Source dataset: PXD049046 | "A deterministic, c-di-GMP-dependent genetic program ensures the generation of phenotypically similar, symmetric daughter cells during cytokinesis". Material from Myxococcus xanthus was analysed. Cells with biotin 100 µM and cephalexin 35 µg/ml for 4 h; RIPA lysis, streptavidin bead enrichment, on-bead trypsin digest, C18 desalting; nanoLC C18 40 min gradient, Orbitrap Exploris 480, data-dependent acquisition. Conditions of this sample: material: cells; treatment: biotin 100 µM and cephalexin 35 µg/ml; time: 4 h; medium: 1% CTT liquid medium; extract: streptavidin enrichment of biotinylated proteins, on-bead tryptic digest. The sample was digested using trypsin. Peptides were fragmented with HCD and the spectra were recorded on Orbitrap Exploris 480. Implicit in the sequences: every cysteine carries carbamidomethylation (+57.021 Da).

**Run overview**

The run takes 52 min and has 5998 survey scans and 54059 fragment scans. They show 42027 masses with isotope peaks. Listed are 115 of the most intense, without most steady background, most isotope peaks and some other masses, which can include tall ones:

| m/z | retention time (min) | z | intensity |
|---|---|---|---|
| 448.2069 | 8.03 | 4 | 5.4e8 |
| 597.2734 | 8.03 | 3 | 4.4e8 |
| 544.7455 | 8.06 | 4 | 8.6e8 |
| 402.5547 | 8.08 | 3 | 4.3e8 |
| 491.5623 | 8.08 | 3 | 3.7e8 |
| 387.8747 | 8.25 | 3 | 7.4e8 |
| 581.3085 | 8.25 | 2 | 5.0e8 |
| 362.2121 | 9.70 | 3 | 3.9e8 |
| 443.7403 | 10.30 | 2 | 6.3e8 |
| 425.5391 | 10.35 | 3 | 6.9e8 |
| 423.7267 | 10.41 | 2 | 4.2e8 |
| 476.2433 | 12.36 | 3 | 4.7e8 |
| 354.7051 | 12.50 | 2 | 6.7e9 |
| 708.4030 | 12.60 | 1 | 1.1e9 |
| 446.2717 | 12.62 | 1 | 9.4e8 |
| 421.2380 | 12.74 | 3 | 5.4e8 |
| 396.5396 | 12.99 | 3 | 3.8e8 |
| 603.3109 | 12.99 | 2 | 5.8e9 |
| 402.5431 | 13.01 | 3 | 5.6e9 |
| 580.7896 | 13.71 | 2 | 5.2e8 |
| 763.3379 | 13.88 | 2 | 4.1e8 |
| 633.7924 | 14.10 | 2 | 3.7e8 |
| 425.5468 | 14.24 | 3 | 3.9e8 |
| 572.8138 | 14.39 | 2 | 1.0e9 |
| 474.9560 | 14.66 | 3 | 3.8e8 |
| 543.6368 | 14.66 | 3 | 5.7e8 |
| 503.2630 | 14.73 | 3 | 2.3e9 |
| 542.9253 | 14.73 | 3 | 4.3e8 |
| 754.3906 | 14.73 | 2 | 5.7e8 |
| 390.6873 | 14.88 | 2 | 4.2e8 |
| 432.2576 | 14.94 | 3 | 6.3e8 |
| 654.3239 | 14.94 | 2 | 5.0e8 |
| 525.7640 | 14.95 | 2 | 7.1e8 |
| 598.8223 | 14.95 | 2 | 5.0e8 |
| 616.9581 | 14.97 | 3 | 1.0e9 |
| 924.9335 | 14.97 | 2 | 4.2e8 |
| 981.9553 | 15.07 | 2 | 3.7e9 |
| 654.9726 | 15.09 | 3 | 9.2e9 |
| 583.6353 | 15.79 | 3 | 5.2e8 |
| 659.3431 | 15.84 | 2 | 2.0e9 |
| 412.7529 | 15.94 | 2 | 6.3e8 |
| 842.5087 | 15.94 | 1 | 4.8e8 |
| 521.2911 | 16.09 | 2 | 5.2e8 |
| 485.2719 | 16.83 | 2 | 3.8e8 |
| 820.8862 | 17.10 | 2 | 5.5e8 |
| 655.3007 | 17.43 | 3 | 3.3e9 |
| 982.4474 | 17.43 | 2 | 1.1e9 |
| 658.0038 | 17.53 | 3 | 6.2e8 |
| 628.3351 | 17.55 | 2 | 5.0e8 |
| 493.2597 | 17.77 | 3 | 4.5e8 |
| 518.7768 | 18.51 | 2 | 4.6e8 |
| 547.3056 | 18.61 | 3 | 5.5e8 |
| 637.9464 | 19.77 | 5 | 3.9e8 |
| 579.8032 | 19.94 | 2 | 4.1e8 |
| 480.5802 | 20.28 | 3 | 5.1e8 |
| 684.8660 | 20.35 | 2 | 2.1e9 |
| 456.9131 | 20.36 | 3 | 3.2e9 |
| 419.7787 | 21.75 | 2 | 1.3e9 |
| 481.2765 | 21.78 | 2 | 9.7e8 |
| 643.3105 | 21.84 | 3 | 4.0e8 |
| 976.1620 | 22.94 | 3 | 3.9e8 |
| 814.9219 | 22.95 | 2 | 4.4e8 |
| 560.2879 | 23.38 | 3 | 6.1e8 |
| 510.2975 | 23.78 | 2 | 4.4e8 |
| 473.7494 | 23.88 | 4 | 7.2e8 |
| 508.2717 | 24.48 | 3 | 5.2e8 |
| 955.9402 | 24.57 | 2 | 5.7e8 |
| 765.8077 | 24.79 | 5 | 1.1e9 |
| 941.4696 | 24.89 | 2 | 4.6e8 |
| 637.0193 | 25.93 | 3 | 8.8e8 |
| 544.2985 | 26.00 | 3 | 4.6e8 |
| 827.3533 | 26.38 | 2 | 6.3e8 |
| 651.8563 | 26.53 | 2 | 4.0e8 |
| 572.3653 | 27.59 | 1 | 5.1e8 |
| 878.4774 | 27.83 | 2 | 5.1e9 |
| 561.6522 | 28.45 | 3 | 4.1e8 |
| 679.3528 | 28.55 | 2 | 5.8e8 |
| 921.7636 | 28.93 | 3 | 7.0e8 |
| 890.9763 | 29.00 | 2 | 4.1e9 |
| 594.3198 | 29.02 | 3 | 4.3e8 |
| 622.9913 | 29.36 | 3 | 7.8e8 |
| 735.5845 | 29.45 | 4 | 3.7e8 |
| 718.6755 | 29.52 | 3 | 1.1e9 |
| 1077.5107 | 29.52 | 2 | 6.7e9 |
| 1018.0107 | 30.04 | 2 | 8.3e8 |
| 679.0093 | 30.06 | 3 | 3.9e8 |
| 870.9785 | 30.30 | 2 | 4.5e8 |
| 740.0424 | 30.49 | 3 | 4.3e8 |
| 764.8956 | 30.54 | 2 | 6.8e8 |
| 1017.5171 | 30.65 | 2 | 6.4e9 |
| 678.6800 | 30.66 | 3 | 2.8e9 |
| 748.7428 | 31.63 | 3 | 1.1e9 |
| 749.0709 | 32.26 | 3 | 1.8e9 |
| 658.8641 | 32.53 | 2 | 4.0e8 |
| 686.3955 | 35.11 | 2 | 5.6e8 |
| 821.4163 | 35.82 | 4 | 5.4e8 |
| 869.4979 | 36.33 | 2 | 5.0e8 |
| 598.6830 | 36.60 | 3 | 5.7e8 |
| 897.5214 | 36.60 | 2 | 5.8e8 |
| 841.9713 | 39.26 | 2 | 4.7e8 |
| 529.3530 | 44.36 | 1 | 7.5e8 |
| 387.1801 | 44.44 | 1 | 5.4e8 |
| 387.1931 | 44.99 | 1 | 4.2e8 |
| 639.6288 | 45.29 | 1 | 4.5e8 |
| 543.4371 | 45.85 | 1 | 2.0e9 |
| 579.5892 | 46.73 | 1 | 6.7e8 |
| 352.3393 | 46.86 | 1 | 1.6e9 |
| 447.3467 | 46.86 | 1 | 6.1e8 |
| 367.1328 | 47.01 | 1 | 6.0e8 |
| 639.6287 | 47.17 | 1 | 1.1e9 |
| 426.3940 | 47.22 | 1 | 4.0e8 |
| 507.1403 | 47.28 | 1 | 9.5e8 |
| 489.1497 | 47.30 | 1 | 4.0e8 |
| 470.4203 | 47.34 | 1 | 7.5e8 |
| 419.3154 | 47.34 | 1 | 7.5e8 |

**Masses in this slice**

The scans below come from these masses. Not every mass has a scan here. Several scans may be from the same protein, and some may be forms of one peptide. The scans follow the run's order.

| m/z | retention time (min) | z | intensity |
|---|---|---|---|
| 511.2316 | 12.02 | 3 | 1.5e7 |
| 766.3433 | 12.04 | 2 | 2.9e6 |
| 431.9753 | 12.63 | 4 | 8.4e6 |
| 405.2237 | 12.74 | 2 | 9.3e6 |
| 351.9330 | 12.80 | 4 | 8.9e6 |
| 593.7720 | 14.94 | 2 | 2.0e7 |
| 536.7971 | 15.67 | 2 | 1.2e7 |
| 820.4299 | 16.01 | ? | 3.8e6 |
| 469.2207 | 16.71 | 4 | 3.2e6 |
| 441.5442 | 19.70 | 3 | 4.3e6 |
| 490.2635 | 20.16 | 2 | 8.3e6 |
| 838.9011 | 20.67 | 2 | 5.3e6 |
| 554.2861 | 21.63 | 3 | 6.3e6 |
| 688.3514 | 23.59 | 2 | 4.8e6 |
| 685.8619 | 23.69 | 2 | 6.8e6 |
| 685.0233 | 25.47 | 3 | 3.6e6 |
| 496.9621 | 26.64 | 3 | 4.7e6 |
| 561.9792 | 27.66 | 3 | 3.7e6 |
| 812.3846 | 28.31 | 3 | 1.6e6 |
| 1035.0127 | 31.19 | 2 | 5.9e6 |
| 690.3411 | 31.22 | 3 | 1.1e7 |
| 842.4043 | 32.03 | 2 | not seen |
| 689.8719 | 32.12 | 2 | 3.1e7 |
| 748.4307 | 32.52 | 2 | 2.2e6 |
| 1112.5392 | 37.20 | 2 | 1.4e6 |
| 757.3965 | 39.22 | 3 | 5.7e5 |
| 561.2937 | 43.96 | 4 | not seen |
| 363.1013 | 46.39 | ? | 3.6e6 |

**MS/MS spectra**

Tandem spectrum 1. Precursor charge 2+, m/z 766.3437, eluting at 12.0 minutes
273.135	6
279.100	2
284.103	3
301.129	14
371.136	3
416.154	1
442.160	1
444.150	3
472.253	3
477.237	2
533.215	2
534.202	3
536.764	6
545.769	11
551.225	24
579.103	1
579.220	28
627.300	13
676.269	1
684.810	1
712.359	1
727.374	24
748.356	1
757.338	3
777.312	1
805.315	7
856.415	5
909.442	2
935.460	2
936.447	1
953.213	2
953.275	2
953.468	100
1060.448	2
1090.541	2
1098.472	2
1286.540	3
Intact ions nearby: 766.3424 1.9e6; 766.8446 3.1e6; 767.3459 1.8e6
Peptide: YDYHPEPGTPEAR
Confidence: secure
Close rivals: nothing close
Source protein: coproporphyrinogen oxidase (hemF, Q1CXJ4)
Matched peaks: 273.14 int. YH-CO; 279.10 b2; 301.13 int. YH; 416.15 int. DYH; 442.16 b3; 472.25 y4; 477.24 y9^2; 536.76 y10-H2O^2; 545.77 y10^2; 551.23 a4; 579.22 b4; 627.30 y11^2; 676.27 b5; 684.81 y12^2; 727.37 y7; 757.34 parent-H2O^2; 805.32 b6; 856.42 y8; 935.46 y9-H2O; 936.45 y9-NH3; 953.47 y9; 1060.45 b9; 1090.54 y10; 1286.54 b11

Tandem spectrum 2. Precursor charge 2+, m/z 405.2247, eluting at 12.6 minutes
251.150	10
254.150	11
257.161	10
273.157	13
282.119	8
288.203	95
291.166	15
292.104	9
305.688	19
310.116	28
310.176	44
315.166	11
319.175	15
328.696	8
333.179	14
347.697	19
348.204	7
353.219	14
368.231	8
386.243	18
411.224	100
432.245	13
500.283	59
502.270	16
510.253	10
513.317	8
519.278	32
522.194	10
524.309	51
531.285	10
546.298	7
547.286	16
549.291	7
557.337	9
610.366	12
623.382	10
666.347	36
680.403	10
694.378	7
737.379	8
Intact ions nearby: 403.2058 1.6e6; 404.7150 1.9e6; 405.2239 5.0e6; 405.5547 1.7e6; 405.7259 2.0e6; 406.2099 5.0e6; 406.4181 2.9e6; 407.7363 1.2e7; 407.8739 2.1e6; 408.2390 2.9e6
Peptide: EGVITYK
Confidence: secure
Close rivals: nothing close
Source protein: Phosphomethylpyrimidine synthase (thiC, Q1D4L3)
Matched peaks: 310.18 y2; 411.22 y3; 524.31 y4; 623.38 y5; 680.40 y6

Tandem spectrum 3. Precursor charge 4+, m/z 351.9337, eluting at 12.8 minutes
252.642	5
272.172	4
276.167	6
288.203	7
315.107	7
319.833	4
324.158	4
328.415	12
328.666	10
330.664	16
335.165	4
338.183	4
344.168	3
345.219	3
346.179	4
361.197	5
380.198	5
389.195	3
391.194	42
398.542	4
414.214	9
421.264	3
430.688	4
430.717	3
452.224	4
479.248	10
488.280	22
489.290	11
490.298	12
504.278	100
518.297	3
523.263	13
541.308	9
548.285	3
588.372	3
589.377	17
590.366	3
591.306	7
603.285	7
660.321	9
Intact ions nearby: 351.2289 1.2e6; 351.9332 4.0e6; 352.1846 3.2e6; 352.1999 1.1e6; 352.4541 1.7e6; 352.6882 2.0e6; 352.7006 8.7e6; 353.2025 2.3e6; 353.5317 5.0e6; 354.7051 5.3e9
Peptide: NPHVPTVHANYR
Confidence: secure
Close rivals: nothing close
Source protein: coproporphyrinogen oxidase (hemF, Q1CXJ4)
Matched peaks: 319.83 y8^3; 330.66 y5^2; 338.18 y2; 380.20 y6^2; 398.54 y10^3; 430.72 y7^2; 452.22 y3; 479.25 y8^2; 523.26 y4; 660.32 y5

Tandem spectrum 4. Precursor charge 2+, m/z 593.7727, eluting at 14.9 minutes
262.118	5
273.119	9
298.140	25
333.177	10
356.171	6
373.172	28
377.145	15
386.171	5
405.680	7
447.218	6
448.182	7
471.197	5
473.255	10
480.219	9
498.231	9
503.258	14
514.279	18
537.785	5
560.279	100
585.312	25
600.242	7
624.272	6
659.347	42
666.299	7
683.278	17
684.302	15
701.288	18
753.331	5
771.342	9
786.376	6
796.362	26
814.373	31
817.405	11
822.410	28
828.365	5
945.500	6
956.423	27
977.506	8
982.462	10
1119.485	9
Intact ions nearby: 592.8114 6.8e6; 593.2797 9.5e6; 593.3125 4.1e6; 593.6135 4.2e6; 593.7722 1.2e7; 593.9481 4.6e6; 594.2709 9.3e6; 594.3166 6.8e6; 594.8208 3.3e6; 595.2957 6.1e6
Peptide: AFHDETLPAEG
Confidence: secure
Close rivals: nothing close
Source protein: Phosphomethylpyrimidine synthase (thiC, Q1D4L3)
Matched peaks: 298.14 int. PAE; 356.17 b3; 373.17 y4; 471.20 b4; 600.24 b5; 683.28 b6-H2O; 701.29 b6; 786.38 a7; 796.36 b7-H2O; 814.37 b7; 982.46 b9

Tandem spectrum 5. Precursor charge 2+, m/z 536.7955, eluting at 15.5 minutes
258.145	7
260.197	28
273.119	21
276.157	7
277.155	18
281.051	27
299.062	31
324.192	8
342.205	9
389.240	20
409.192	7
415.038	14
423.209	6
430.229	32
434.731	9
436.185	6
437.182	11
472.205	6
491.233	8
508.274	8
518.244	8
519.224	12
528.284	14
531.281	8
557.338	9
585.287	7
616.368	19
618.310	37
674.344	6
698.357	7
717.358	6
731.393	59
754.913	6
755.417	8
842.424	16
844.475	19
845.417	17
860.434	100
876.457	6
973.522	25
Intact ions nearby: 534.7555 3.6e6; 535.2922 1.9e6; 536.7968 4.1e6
Peptide: VLEDGAVLEK
Confidence: secure
Close rivals: nothing close
Source protein: coproporphyrinogen oxidase (hemF, Q1CXJ4)
Matched peaks: 258.15 y2-H2O; 276.16 y2; 324.19 b3-H2O; 342.21 b3; 389.24 y3; 528.28 parent-NH3^2; 585.29 b6; 616.37 y6; 731.39 y7; 842.42 y8-H2O; 860.43 y8; 973.52 y9

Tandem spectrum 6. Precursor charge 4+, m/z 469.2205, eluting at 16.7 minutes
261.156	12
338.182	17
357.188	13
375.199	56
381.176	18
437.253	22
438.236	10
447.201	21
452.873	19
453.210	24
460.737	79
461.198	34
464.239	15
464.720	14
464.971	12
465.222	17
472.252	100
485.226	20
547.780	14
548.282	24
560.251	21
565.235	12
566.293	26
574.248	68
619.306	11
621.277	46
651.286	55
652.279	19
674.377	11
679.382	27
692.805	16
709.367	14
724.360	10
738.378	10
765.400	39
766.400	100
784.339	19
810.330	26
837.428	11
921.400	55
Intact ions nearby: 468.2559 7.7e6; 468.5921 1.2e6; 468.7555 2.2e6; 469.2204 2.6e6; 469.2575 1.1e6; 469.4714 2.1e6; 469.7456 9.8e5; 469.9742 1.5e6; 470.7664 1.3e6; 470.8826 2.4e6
Against scan 1, this peptide measures about 342.18 Da heavier. The peaks in common include that scan's y4. Shifted by that mass: that scan's b2 to 621.28 (b4 here), b3 to 784.34 (b5 here), b4 to 921.40 (b6 here).
Peptide: WRYDYHPEPGTPEAR
Confidence: secure
Close rivals: nothing close
Source protein: coproporphyrinogen oxidase (hemF, Q1CXJ4)
Matched peaks: 357.19 y3-H2O; 375.20 y3; 381.18 int. PEPG; 461.20 b6^2; 464.72 parent-H2O^4; 464.97 parent-H2O^4 13C; 465.22 parent-H2O^4 13C2; 472.25 y4; 574.25 b8^2; 621.28 b4; 651.29 b10^2; 692.81 b11-H2O^2; 709.37 y7-H2O; 784.34 b5; 921.40 b6

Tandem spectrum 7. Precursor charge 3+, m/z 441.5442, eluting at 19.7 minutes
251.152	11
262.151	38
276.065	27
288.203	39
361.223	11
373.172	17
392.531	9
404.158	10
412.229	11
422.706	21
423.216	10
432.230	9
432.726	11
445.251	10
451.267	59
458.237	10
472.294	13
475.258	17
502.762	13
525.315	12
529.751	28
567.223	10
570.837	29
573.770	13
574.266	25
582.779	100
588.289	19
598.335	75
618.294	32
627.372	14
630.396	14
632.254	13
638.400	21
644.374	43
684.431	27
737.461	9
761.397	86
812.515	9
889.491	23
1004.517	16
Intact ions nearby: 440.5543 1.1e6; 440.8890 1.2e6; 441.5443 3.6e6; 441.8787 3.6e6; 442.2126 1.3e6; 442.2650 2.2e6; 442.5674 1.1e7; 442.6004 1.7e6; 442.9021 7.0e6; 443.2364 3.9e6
Peptide: SACDKYFYLR
Confidence: secure
Close rivals: nothing close
Source protein: coproporphyrinogen oxidase (hemF, Q1CXJ4)
Matched peaks: 276.07 int. CD; 288.20 y2; 404.16 int. CDK; 445.25 y6^2; 451.27 y3; 502.76 y7^2; 567.22 int. CDKY; 573.77 y8-H2O^2; 574.27 y8-NH3^2; 582.78 y8^2; 598.34 y4; 618.29 y9^2; 761.40 y5; 889.49 y6; 1004.52 y7

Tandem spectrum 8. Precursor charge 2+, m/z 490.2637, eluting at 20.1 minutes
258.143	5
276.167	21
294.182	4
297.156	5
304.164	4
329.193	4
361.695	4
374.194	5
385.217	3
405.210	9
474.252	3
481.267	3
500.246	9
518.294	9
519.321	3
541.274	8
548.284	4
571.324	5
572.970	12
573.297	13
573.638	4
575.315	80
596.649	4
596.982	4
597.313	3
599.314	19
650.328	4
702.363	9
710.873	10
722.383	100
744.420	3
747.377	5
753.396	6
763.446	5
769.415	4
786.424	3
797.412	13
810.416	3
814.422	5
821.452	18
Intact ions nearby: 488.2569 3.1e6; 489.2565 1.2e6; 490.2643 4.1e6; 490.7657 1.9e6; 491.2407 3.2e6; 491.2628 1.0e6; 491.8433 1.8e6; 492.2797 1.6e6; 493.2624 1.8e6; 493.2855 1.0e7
Peptide: GTVFGLETR
Confidence: secure
Close rivals: nothing close
Source protein: coproporphyrinogen oxidase (hemF, Q1CXJ4)
Matched peaks: 258.14 b3; 276.17 y2; 304.16 int. VFG; 361.70 y6^2; 405.21 b4; 518.29 y4; 575.32 b6; 722.38 y6; 821.45 y7

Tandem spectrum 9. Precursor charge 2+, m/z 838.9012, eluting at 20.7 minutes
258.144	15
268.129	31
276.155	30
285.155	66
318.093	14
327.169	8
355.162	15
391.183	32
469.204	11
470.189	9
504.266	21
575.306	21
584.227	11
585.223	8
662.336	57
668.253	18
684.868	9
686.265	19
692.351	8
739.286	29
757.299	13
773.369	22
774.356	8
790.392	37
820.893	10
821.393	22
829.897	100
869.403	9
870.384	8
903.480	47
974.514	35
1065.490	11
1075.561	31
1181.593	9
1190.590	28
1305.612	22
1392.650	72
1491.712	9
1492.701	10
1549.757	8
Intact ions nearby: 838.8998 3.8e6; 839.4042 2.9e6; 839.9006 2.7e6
Peptide: QGVSDDTALQSALDEK
Confidence: secure
Close rivals: nothing close
Source protein: Phosphomethylpyrimidine synthase (thiC, Q1D4L3)
Matched peaks: 258.14 y2-H2O; 268.13 b3-NH3; 276.16 y2; 285.16 b3; 318.09 int. SDD; 355.16 b4-NH3; 391.18 y3; 469.20 b5-H2O; 470.19 b5-NH3; 504.27 y4; 575.31 y5; 584.23 b6-H2O; 662.34 y6; 686.27 b7-NH3; 757.30 b8-NH3; 773.37 y7-NH3; 790.39 y7; 829.90 parent-H2O^2; 869.40 b9-H2O; 870.38 b9-NH3; 903.48 y8; 974.51 y9; 1075.56 y10; 1190.59 y11; 1305.61 y12; 1392.65 y13; 1491.71 y14

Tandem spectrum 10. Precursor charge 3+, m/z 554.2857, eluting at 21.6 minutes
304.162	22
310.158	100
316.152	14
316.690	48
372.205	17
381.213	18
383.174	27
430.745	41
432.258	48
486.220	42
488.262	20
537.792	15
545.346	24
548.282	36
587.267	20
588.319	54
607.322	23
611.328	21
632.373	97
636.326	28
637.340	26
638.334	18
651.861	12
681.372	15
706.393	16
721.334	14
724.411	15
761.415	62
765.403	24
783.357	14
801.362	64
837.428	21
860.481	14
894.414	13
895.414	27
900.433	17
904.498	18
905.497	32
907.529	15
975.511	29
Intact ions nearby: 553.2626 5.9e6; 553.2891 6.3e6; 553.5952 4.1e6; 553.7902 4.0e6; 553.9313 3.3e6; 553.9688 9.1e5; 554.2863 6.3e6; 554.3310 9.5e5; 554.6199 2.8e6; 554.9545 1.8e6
Peptide: MK[Biotin]TVDVESLKER
Confidence: probable
Close rivals: nothing close
Source protein: coproporphyrinogen oxidase (hemF, Q1CXJ4)
Matched peaks: 304.16 y2; 316.15 int. TVD; 316.69 y5^2; 372.21 y6-H2O^2; 381.21 y6^2; 430.75 y7^2; 432.26 y3; 486.22 b2; 488.26 y8^2; 537.79 y9^2; 545.35 y4; 548.28 parent-H2O^3; 587.27 b3; 588.32 y10^2; 632.37 y5; 761.42 y6; 765.40 y11^2; 783.36 b5-H2O; 801.36 b5; 860.48 y7; 900.43 b6; 975.51 y8

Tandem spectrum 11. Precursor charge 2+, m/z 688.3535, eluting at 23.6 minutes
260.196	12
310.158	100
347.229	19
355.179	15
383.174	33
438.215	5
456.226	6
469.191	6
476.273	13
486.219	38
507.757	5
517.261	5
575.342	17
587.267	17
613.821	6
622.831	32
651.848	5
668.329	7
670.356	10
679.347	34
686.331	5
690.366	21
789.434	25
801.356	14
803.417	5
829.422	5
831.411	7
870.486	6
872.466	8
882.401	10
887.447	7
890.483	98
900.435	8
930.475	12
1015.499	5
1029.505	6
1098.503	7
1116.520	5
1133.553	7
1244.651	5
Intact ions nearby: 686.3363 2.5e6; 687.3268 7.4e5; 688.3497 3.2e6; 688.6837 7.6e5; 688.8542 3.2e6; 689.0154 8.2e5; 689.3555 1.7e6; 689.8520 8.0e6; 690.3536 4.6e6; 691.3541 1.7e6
Against scan 10, this peptide measures about 285.14 Da lighter. Shared peaks include scan 10's b2, b3, b5 and b6. Shifted by that mass: scan 10's y4 to 260.20 (y2 here), y5 to 347.23 (y3 here), y6 to 476.27 (y4 here), y7 to 575.34 (y5 here), y8 to 690.37 (y6 here).
Peptide: MK[Biotin]TVDVESLK
Confidence: probable
Close rivals: nothing close
Source protein: coproporphyrinogen oxidase (hemF, Q1CXJ4)
Matched peaks: 260.20 y2; 347.23 y3; 438.22 int. K[Biotin]T-H2O; 456.23 int. K[Biotin]T; 469.19 b2-NH3; 476.27 y4; 486.22 b2; 575.34 y5; 587.27 b3; 613.82 y9-H2O^2; 622.83 y9^2; 668.33 b4-H2O; 679.35 parent-H2O^2; 686.33 b4; 690.37 y6; 789.43 y7; 801.36 b5; 872.47 y8-H2O; 890.48 y8; 900.44 b6; 1098.50 b8-H2O; 1116.52 b8; 1244.65 y9

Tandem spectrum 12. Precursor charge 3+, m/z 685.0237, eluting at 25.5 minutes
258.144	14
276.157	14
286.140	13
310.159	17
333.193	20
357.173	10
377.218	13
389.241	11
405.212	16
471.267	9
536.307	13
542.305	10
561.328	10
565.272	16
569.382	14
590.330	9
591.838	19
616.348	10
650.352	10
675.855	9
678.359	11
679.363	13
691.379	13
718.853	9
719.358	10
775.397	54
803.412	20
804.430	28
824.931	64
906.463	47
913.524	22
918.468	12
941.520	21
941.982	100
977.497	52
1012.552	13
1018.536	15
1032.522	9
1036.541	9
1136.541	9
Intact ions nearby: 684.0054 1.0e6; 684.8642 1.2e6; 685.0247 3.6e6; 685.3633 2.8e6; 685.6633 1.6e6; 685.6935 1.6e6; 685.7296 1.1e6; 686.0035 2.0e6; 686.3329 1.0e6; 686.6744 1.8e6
Peptide: VAAYVLEREETQQFLEK
Confidence: secure
Close rivals: nothing close
Source protein: Nucleotide-binding protein MXAN_6564 (MXAN_6564, Q1CY37)
Matched peaks: 258.14 y2-H2O; 276.16 y2; 377.22 a4; 389.24 y3; 405.21 b4; 536.31 y4; 718.85 y11^2; 719.36 y11^2 13C; 775.40 y12^2; 824.93 y13^2; 906.46 y14^2; 941.98 y15^2; 977.50 y16^2
Probably co-isolated: ADVAAHITGTVWK, 2+, precursor 684.87. Ions: 286.14 b3; 333.19 y2; 565.27 b6; 590.33 y5; 678.36 b7; 691.38 y6; 941.52 y8; 1012.55 y9; 1036.54 b11

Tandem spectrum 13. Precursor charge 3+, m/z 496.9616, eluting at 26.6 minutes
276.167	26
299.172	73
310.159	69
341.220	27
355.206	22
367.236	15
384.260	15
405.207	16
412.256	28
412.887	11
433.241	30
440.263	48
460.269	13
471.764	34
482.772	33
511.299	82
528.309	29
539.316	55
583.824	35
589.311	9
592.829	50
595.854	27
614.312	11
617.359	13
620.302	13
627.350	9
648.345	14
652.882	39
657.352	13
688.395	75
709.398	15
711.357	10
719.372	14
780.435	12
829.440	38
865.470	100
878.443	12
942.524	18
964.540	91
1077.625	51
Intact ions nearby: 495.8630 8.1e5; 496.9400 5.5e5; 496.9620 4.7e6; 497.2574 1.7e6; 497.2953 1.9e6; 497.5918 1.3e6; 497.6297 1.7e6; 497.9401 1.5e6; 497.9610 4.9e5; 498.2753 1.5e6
Peptide: IANLLVK[Biotin]AGHVK
Confidence: probable
Close rivals: nothing close
Source protein: 3-hydroxy-3-methylglutaryl coenzyme A reductase (BHS09_25185, A0AAE6G2Z3)
Matched peaks: 299.17 b3; 341.22 int. NLL; 384.26 a4; 412.26 b4; 433.24 y6^2; 440.26 y4; 482.77 y7^2; 511.30 y5; 539.32 y8^2; 595.85 y9^2; 620.30 int. K[Biotin]AGH; 652.88 y10^2; 688.40 y11^2; 865.47 y6; 964.54 y7; 1077.63 y8

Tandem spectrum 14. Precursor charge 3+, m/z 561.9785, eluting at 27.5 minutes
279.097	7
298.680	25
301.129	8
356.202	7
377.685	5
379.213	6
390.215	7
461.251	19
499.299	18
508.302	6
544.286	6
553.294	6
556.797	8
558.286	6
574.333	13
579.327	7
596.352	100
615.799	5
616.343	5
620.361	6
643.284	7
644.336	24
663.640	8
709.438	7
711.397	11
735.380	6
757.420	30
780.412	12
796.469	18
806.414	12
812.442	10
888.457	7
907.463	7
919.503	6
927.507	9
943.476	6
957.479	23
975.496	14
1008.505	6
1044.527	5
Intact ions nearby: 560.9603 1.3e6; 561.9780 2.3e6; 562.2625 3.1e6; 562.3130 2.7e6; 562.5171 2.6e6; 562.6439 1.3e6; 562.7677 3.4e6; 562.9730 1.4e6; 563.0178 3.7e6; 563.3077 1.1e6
Peptide: GRTESILMSLPPQVR
Confidence: probable
Close rivals: nothing close
Source protein: coproporphyrinogen oxidase (hemF, Q1CXJ4)
Matched peaks: 298.68 y5^2; 379.21 b7^2; 499.30 y4; 579.33 y5-NH3; 596.35 y5; 616.34 a6; 644.34 b6; 709.44 y6; 757.42 b7; 796.47 y7; 888.46 b8; 927.51 y8; 957.48 b9-H2O; 975.50 b9
Probably co-isolated: GSIYHSHSFDATMTHIAGWK, 4+, precursor 562.27. Ions: 390.22 y3; 461.25 y4; 574.33 y5; 711.40 y6; 812.44 y7; 943.48 y8; 1044.53 y9

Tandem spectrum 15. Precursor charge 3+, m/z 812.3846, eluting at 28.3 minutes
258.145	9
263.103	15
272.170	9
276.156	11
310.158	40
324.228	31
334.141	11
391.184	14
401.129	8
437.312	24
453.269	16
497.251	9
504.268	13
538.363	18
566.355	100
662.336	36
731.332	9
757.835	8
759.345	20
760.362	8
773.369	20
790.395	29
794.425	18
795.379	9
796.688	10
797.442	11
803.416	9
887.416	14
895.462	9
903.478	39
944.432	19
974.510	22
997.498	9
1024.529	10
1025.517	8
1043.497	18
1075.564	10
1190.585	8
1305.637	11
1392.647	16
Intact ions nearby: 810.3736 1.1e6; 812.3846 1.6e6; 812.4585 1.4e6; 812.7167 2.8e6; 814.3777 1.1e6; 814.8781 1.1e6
Against scan 9, this peptide measures about 758.34 Da heavier. The peaks in common include scan 9's y6, y7, y8, y9, y10, y11, y12 and y13. Moved by the same mass: that scan's b3 to 1043.50 (b8 here).
Peptide: DFAAK[Biotin]QGVSDDTALQSALDEK
Confidence: probable
Close rivals: nothing close
Source protein: Phosphomethylpyrimidine synthase (thiC, Q1D4L3)
Matched peaks: 258.15 y2-H2O; 263.10 b2; 276.16 y2; 334.14 b3; 391.18 y3; 497.25 int. AAK[Biotin]; 504.27 y4; 662.34 y6; 731.33 b12^2; 757.84 b13-H2O^2; 759.35 b5; 773.37 y7-NH3; 790.40 y7; 887.42 b6; 903.48 y8; 944.43 b7; 974.51 y9; 1043.50 b8; 1075.56 y10; 1190.59 y11; 1305.64 y12; 1392.65 y13

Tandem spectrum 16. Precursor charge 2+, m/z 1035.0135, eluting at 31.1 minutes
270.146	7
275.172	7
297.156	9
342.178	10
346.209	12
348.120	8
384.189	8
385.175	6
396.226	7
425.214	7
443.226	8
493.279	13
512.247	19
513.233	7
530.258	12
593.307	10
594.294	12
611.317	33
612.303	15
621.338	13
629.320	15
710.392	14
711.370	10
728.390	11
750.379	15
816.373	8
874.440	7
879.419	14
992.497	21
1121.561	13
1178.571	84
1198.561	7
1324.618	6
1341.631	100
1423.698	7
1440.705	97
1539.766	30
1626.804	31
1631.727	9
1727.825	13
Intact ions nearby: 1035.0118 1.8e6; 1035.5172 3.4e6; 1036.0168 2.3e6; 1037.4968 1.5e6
Peptide: AGVNTSVVYGELEEQFAQK
Confidence: secure
Close rivals: nothing close
Source protein: coproporphyrinogen oxidase (hemF, Q1CXJ4)
Matched peaks: 275.17 y2; 342.18 b4; 346.21 y3; 425.21 b5-H2O; 443.23 b5; 493.28 y4; 512.25 b6-H2O; 513.23 b6-NH3; 530.26 b6; 611.32 b7-H2O; 612.30 b7-NH3; 621.34 y5; 629.32 b7; 710.39 b8-H2O; 711.37 b8-NH3; 728.39 b8; 750.38 y6; 874.44 b9-NH3; 879.42 y7; 992.50 y8; 1121.56 y9; 1178.57 y10; 1324.62 y11-NH3; 1341.63 y11; 1440.71 y12; 1539.77 y13; 1626.80 y14

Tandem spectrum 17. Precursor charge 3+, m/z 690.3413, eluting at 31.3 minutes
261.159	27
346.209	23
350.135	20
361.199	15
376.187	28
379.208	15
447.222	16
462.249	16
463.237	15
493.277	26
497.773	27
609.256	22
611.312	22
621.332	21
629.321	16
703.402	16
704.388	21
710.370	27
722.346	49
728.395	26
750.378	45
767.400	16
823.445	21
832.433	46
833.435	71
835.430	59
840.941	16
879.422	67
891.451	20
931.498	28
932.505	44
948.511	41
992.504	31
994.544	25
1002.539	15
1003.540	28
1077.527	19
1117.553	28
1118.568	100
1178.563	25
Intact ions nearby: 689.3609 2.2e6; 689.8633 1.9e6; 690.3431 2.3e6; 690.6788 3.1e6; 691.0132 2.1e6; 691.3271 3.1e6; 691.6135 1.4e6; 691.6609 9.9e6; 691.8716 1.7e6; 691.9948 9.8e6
Same neutral mass as scan 16, in a different charge state and at about the same time. Recurring here: scan 16's b8, y3, y4, y5, y6, y7, y8 and y10.
Peptide: AGVNTSVVYGELEEQFAQK
Confidence: secure
Close rivals: nothing close
Source protein: coproporphyrinogen oxidase (hemF, Q1CXJ4)
Matched peaks: 346.21 y3; 350.14 int. YGE; 493.28 y4; 611.31 b7-H2O; 621.33 y5; 629.32 b7; 710.37 b8-H2O; 728.40 b8; 750.38 y6; 879.42 y7; 891.45 b9; 992.50 y8; 1077.53 b11; 1178.56 y10
Probably co-isolated: LFDAVEQLTWR, 2+, precursor 689.36. Ions: 261.16 b2; 361.20 y2; 376.19 b3; 447.22 b4; 462.25 y3; 832.43 y6; 931.50 y7; 1002.54 y8

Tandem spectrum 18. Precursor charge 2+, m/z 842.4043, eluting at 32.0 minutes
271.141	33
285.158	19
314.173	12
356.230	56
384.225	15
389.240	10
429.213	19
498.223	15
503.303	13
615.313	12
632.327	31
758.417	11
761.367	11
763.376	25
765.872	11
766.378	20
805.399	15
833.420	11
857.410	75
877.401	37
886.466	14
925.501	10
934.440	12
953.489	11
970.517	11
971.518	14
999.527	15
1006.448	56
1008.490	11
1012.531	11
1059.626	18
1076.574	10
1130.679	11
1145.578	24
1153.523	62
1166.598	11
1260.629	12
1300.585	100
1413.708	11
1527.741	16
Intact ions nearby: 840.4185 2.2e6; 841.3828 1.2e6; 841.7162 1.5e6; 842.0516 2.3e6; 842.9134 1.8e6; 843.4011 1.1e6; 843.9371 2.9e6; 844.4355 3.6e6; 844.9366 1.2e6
Peptide: GVGGIFFENMGGELEK
Confidence: secure
Close rivals: nothing close
Source protein: coproporphyrinogen oxidase (hemF, Q1CXJ4)
Matched peaks: 271.14 b4; 356.23 a5; 384.23 b5; 389.24 y3; 632.33 y6; 763.38 y7; 877.40 y8; 1006.45 y9; 1153.52 y10; 1300.59 y11; 1527.74 y14

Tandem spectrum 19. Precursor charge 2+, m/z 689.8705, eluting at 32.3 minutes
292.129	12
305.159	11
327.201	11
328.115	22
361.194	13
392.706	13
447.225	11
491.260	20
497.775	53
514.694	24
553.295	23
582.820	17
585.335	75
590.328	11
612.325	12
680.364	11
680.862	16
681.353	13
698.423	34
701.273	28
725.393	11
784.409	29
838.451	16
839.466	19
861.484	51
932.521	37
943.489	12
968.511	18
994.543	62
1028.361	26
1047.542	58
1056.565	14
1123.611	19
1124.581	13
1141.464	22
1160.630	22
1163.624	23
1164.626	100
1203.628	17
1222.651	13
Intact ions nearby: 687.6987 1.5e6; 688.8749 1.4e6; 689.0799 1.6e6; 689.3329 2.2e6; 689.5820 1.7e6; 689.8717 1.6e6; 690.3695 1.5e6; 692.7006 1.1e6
Peptide: AFLDAYLPIAER
Confidence: secure
Close rivals: nothing close
Source protein: coproporphyrinogen oxidase (hemF, Q1CXJ4)
Matched peaks: 447.23 b4; 585.34 y5; 680.86 parent-H2O^2; 681.35 parent-NH3^2; 698.42 y6; 861.48 y7; 932.52 y8; 1047.54 y9; 1160.63 y10

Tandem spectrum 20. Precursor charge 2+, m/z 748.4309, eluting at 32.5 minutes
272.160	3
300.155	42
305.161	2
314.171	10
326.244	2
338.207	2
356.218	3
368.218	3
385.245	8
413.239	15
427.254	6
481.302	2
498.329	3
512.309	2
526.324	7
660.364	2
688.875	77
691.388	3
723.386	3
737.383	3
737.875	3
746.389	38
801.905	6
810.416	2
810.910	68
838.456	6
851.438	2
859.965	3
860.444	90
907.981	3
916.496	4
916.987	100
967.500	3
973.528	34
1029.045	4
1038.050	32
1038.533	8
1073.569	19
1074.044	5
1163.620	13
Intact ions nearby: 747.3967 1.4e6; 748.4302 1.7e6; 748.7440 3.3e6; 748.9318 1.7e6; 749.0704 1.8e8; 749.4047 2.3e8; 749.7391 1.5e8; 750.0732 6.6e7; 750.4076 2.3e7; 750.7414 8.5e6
Peptide: IELPMALGTVGGPIK
Confidence: uncertain
Close rivals: nothing close
Source protein: 3-hydroxy-3-methylglutaryl coenzyme A reductase (BHS09_25185, A0AAE6G2Z3), if the peptide is right
Matched peaks: 338.21 b3-H2O; 356.22 b3
Probably co-isolated: VAEILVENGRPVEFGQALFR, 3+, precursor 748.74. Ions: 300.16 b3; 413.24 b4; 526.32 b5; 691.39 y6; 838.46 y7; 967.50 y8; 1163.62 y10

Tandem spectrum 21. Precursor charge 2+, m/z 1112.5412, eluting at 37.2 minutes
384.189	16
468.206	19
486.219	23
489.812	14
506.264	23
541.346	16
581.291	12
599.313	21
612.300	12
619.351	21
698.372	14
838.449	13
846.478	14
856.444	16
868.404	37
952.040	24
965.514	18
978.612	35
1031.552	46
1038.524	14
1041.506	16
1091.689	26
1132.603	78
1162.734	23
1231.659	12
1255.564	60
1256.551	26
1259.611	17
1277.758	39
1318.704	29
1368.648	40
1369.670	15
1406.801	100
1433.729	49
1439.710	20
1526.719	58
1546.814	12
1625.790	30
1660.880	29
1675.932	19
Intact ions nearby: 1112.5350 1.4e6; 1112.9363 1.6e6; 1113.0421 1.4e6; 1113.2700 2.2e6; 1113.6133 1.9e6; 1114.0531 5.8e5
Peptide: ELQDIVSALGCGIGSDFDISK
Confidence: probable
Close rivals: nothing close
Source protein: DNA topoisomerase (ATP-hydrolyzing) (HNV28_25155, A0A7Y4MTI2)
Matched peaks: 468.21 b4-H2O; 486.22 b4; 581.29 b5-H2O; 599.31 b5; 698.37 b6; 856.44 b8; 868.40 y8; 1038.52 y10; 1255.56 y12; 1368.65 y13; 1439.71 y14; 1526.72 y15; 1625.79 y16
Probably co-isolated: ALVTRPQLVLADEPTANLDSVTGQNIIDLMK, 3+, precursor 1112.60. Ions: 506.26 y4; 541.35 b5; 619.35 y5; 846.48 y7; 978.61 b9; 1031.55 y9; 1091.69 b10; 1132.60 y10; 1162.73 b11; 1277.76 b12; 1318.70 y12; 1406.80 b13; 1433.73 y13; 1546.81 y14; 1675.93 b16

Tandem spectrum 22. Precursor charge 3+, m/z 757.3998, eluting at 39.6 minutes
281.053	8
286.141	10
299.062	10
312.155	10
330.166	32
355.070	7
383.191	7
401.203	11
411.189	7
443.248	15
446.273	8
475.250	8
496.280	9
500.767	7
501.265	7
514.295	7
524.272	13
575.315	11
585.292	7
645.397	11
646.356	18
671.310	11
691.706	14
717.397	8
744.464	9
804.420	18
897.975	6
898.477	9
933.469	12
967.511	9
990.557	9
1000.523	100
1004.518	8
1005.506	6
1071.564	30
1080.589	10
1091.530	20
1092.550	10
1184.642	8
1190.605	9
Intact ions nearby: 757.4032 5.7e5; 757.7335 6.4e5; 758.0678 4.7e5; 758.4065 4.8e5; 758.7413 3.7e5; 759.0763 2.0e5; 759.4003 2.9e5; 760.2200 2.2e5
Peptide: EGVLGEPATLLVSAESAAELASR
Confidence: secure
Close rivals: nothing close
Source protein: histidine kinase (MXAN_0399, Q1DFA3)
Matched peaks: 286.14 b3; 401.20 int. ELAS; 446.27 y4; 575.32 y5; 585.29 b6; 646.36 y6; 717.40 y7; 804.42 y8; 933.47 y9; 967.51 b10; 1004.52 y10; 1080.59 b11; 1091.53 y11; 1190.61 y12

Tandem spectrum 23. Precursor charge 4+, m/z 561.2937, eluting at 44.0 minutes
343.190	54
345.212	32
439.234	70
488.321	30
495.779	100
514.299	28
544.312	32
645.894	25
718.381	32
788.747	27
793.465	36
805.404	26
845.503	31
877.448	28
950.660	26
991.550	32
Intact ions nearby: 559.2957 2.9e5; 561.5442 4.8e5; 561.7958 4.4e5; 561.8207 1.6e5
Peptide: RAGHQVEVLFLDASDDSLIR selected as M+1
Confidence: probable
Close rivals: nothing close
Source protein: Nucleotide-binding protein MXAN_6564 (MXAN_6564, Q1CY37)
Matched peaks: 439.23 b8^2; 488.32 y4; 495.78 b9^2; 718.38 y6; 805.40 y7; 877.45 b8

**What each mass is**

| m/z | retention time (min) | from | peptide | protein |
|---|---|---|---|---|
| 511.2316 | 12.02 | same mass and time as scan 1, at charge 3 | YDYHPEPGTPEAR | hemF |
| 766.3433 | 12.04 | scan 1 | YDYHPEPGTPEAR | hemF |
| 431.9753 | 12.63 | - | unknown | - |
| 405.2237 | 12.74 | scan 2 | EGVITYK | thiC |
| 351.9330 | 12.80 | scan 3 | NPHVPTVHANYR | hemF |
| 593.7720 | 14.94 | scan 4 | AFHDETLPAEG | thiC |
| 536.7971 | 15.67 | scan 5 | VLEDGAVLEK | hemF |
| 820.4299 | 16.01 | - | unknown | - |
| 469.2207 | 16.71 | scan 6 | WRYDYHPEPGTPEAR | hemF |
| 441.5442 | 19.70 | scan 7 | SACDKYFYLR | hemF |
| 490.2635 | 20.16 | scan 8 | GTVFGLETR | hemF |
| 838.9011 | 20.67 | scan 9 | QGVSDDTALQSALDEK | thiC |
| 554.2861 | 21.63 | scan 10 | MK[Biotin]TVDVESLKER | hemF |
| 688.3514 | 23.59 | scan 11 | MK[Biotin]TVDVESLK | hemF |
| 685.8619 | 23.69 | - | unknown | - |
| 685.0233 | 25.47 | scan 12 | VAAYVLEREETQQFLEK | MXAN_6564 |
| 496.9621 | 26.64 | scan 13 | IANLLVK[Biotin]AGHVK | 3-hydroxy-3-methylglutaryl coenzyme A reductase (A0AAE6G2Z3) |
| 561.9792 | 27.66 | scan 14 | GRTESILMSLPPQVR | hemF |
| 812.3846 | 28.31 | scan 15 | DFAAK[Biotin]QGVSDDTALQSALDEK | thiC |
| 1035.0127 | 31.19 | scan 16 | AGVNTSVVYGELEEQFAQK | hemF |
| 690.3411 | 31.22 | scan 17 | AGVNTSVVYGELEEQFAQK | hemF |
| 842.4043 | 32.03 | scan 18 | GVGGIFFENMGGELEK | hemF |
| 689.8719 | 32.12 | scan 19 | AFLDAYLPIAER | hemF |
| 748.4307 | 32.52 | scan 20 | IELPMALGTVGGPIK (uncertain) | 3-hydroxy-3-methylglutaryl coenzyme A reductase (A0AAE6G2Z3), if the peptide is right |
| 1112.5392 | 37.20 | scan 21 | ELQDIVSALGCGIGSDFDISK | DNA topoisomerase (ATP-hydrolyzing) (A0A7Y4MTI2) |
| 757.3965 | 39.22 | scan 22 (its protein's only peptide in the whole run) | EGVLGEPATLLVSAESAAELASR | histidine kinase (Q1DFA3) (rests on one peptide) |
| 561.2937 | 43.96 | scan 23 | RAGHQVEVLFLDASDDSLIR selected as M+1 | MXAN_6564 |
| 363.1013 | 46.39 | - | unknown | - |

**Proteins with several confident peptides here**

- Scans 1, 3, 5, 6, 7, 8, 10, 11, 14, 16, 17, 18 and 19: 12 peptides of coproporphyrinogen oxidase (hemF, Q1CXJ4). These scans cover residues 1-12, 54-82, 103-114, 164-173, 180-195, 206-217 and 248-286 of its 301 residues.
- Scans 2, 4, 9 and 15: 4 peptides of Phosphomethylpyrimidine synthase (thiC, Q1D4L3). These scans cover residues 504-510, 556-566 and 591-611 of its 624 residues.
- Scans 12 and 23: 2 peptides of Nucleotide-binding protein MXAN_6564 (MXAN_6564, Q1CY37). These scans cover residues 81-100 and 210-226 of its 287 residues.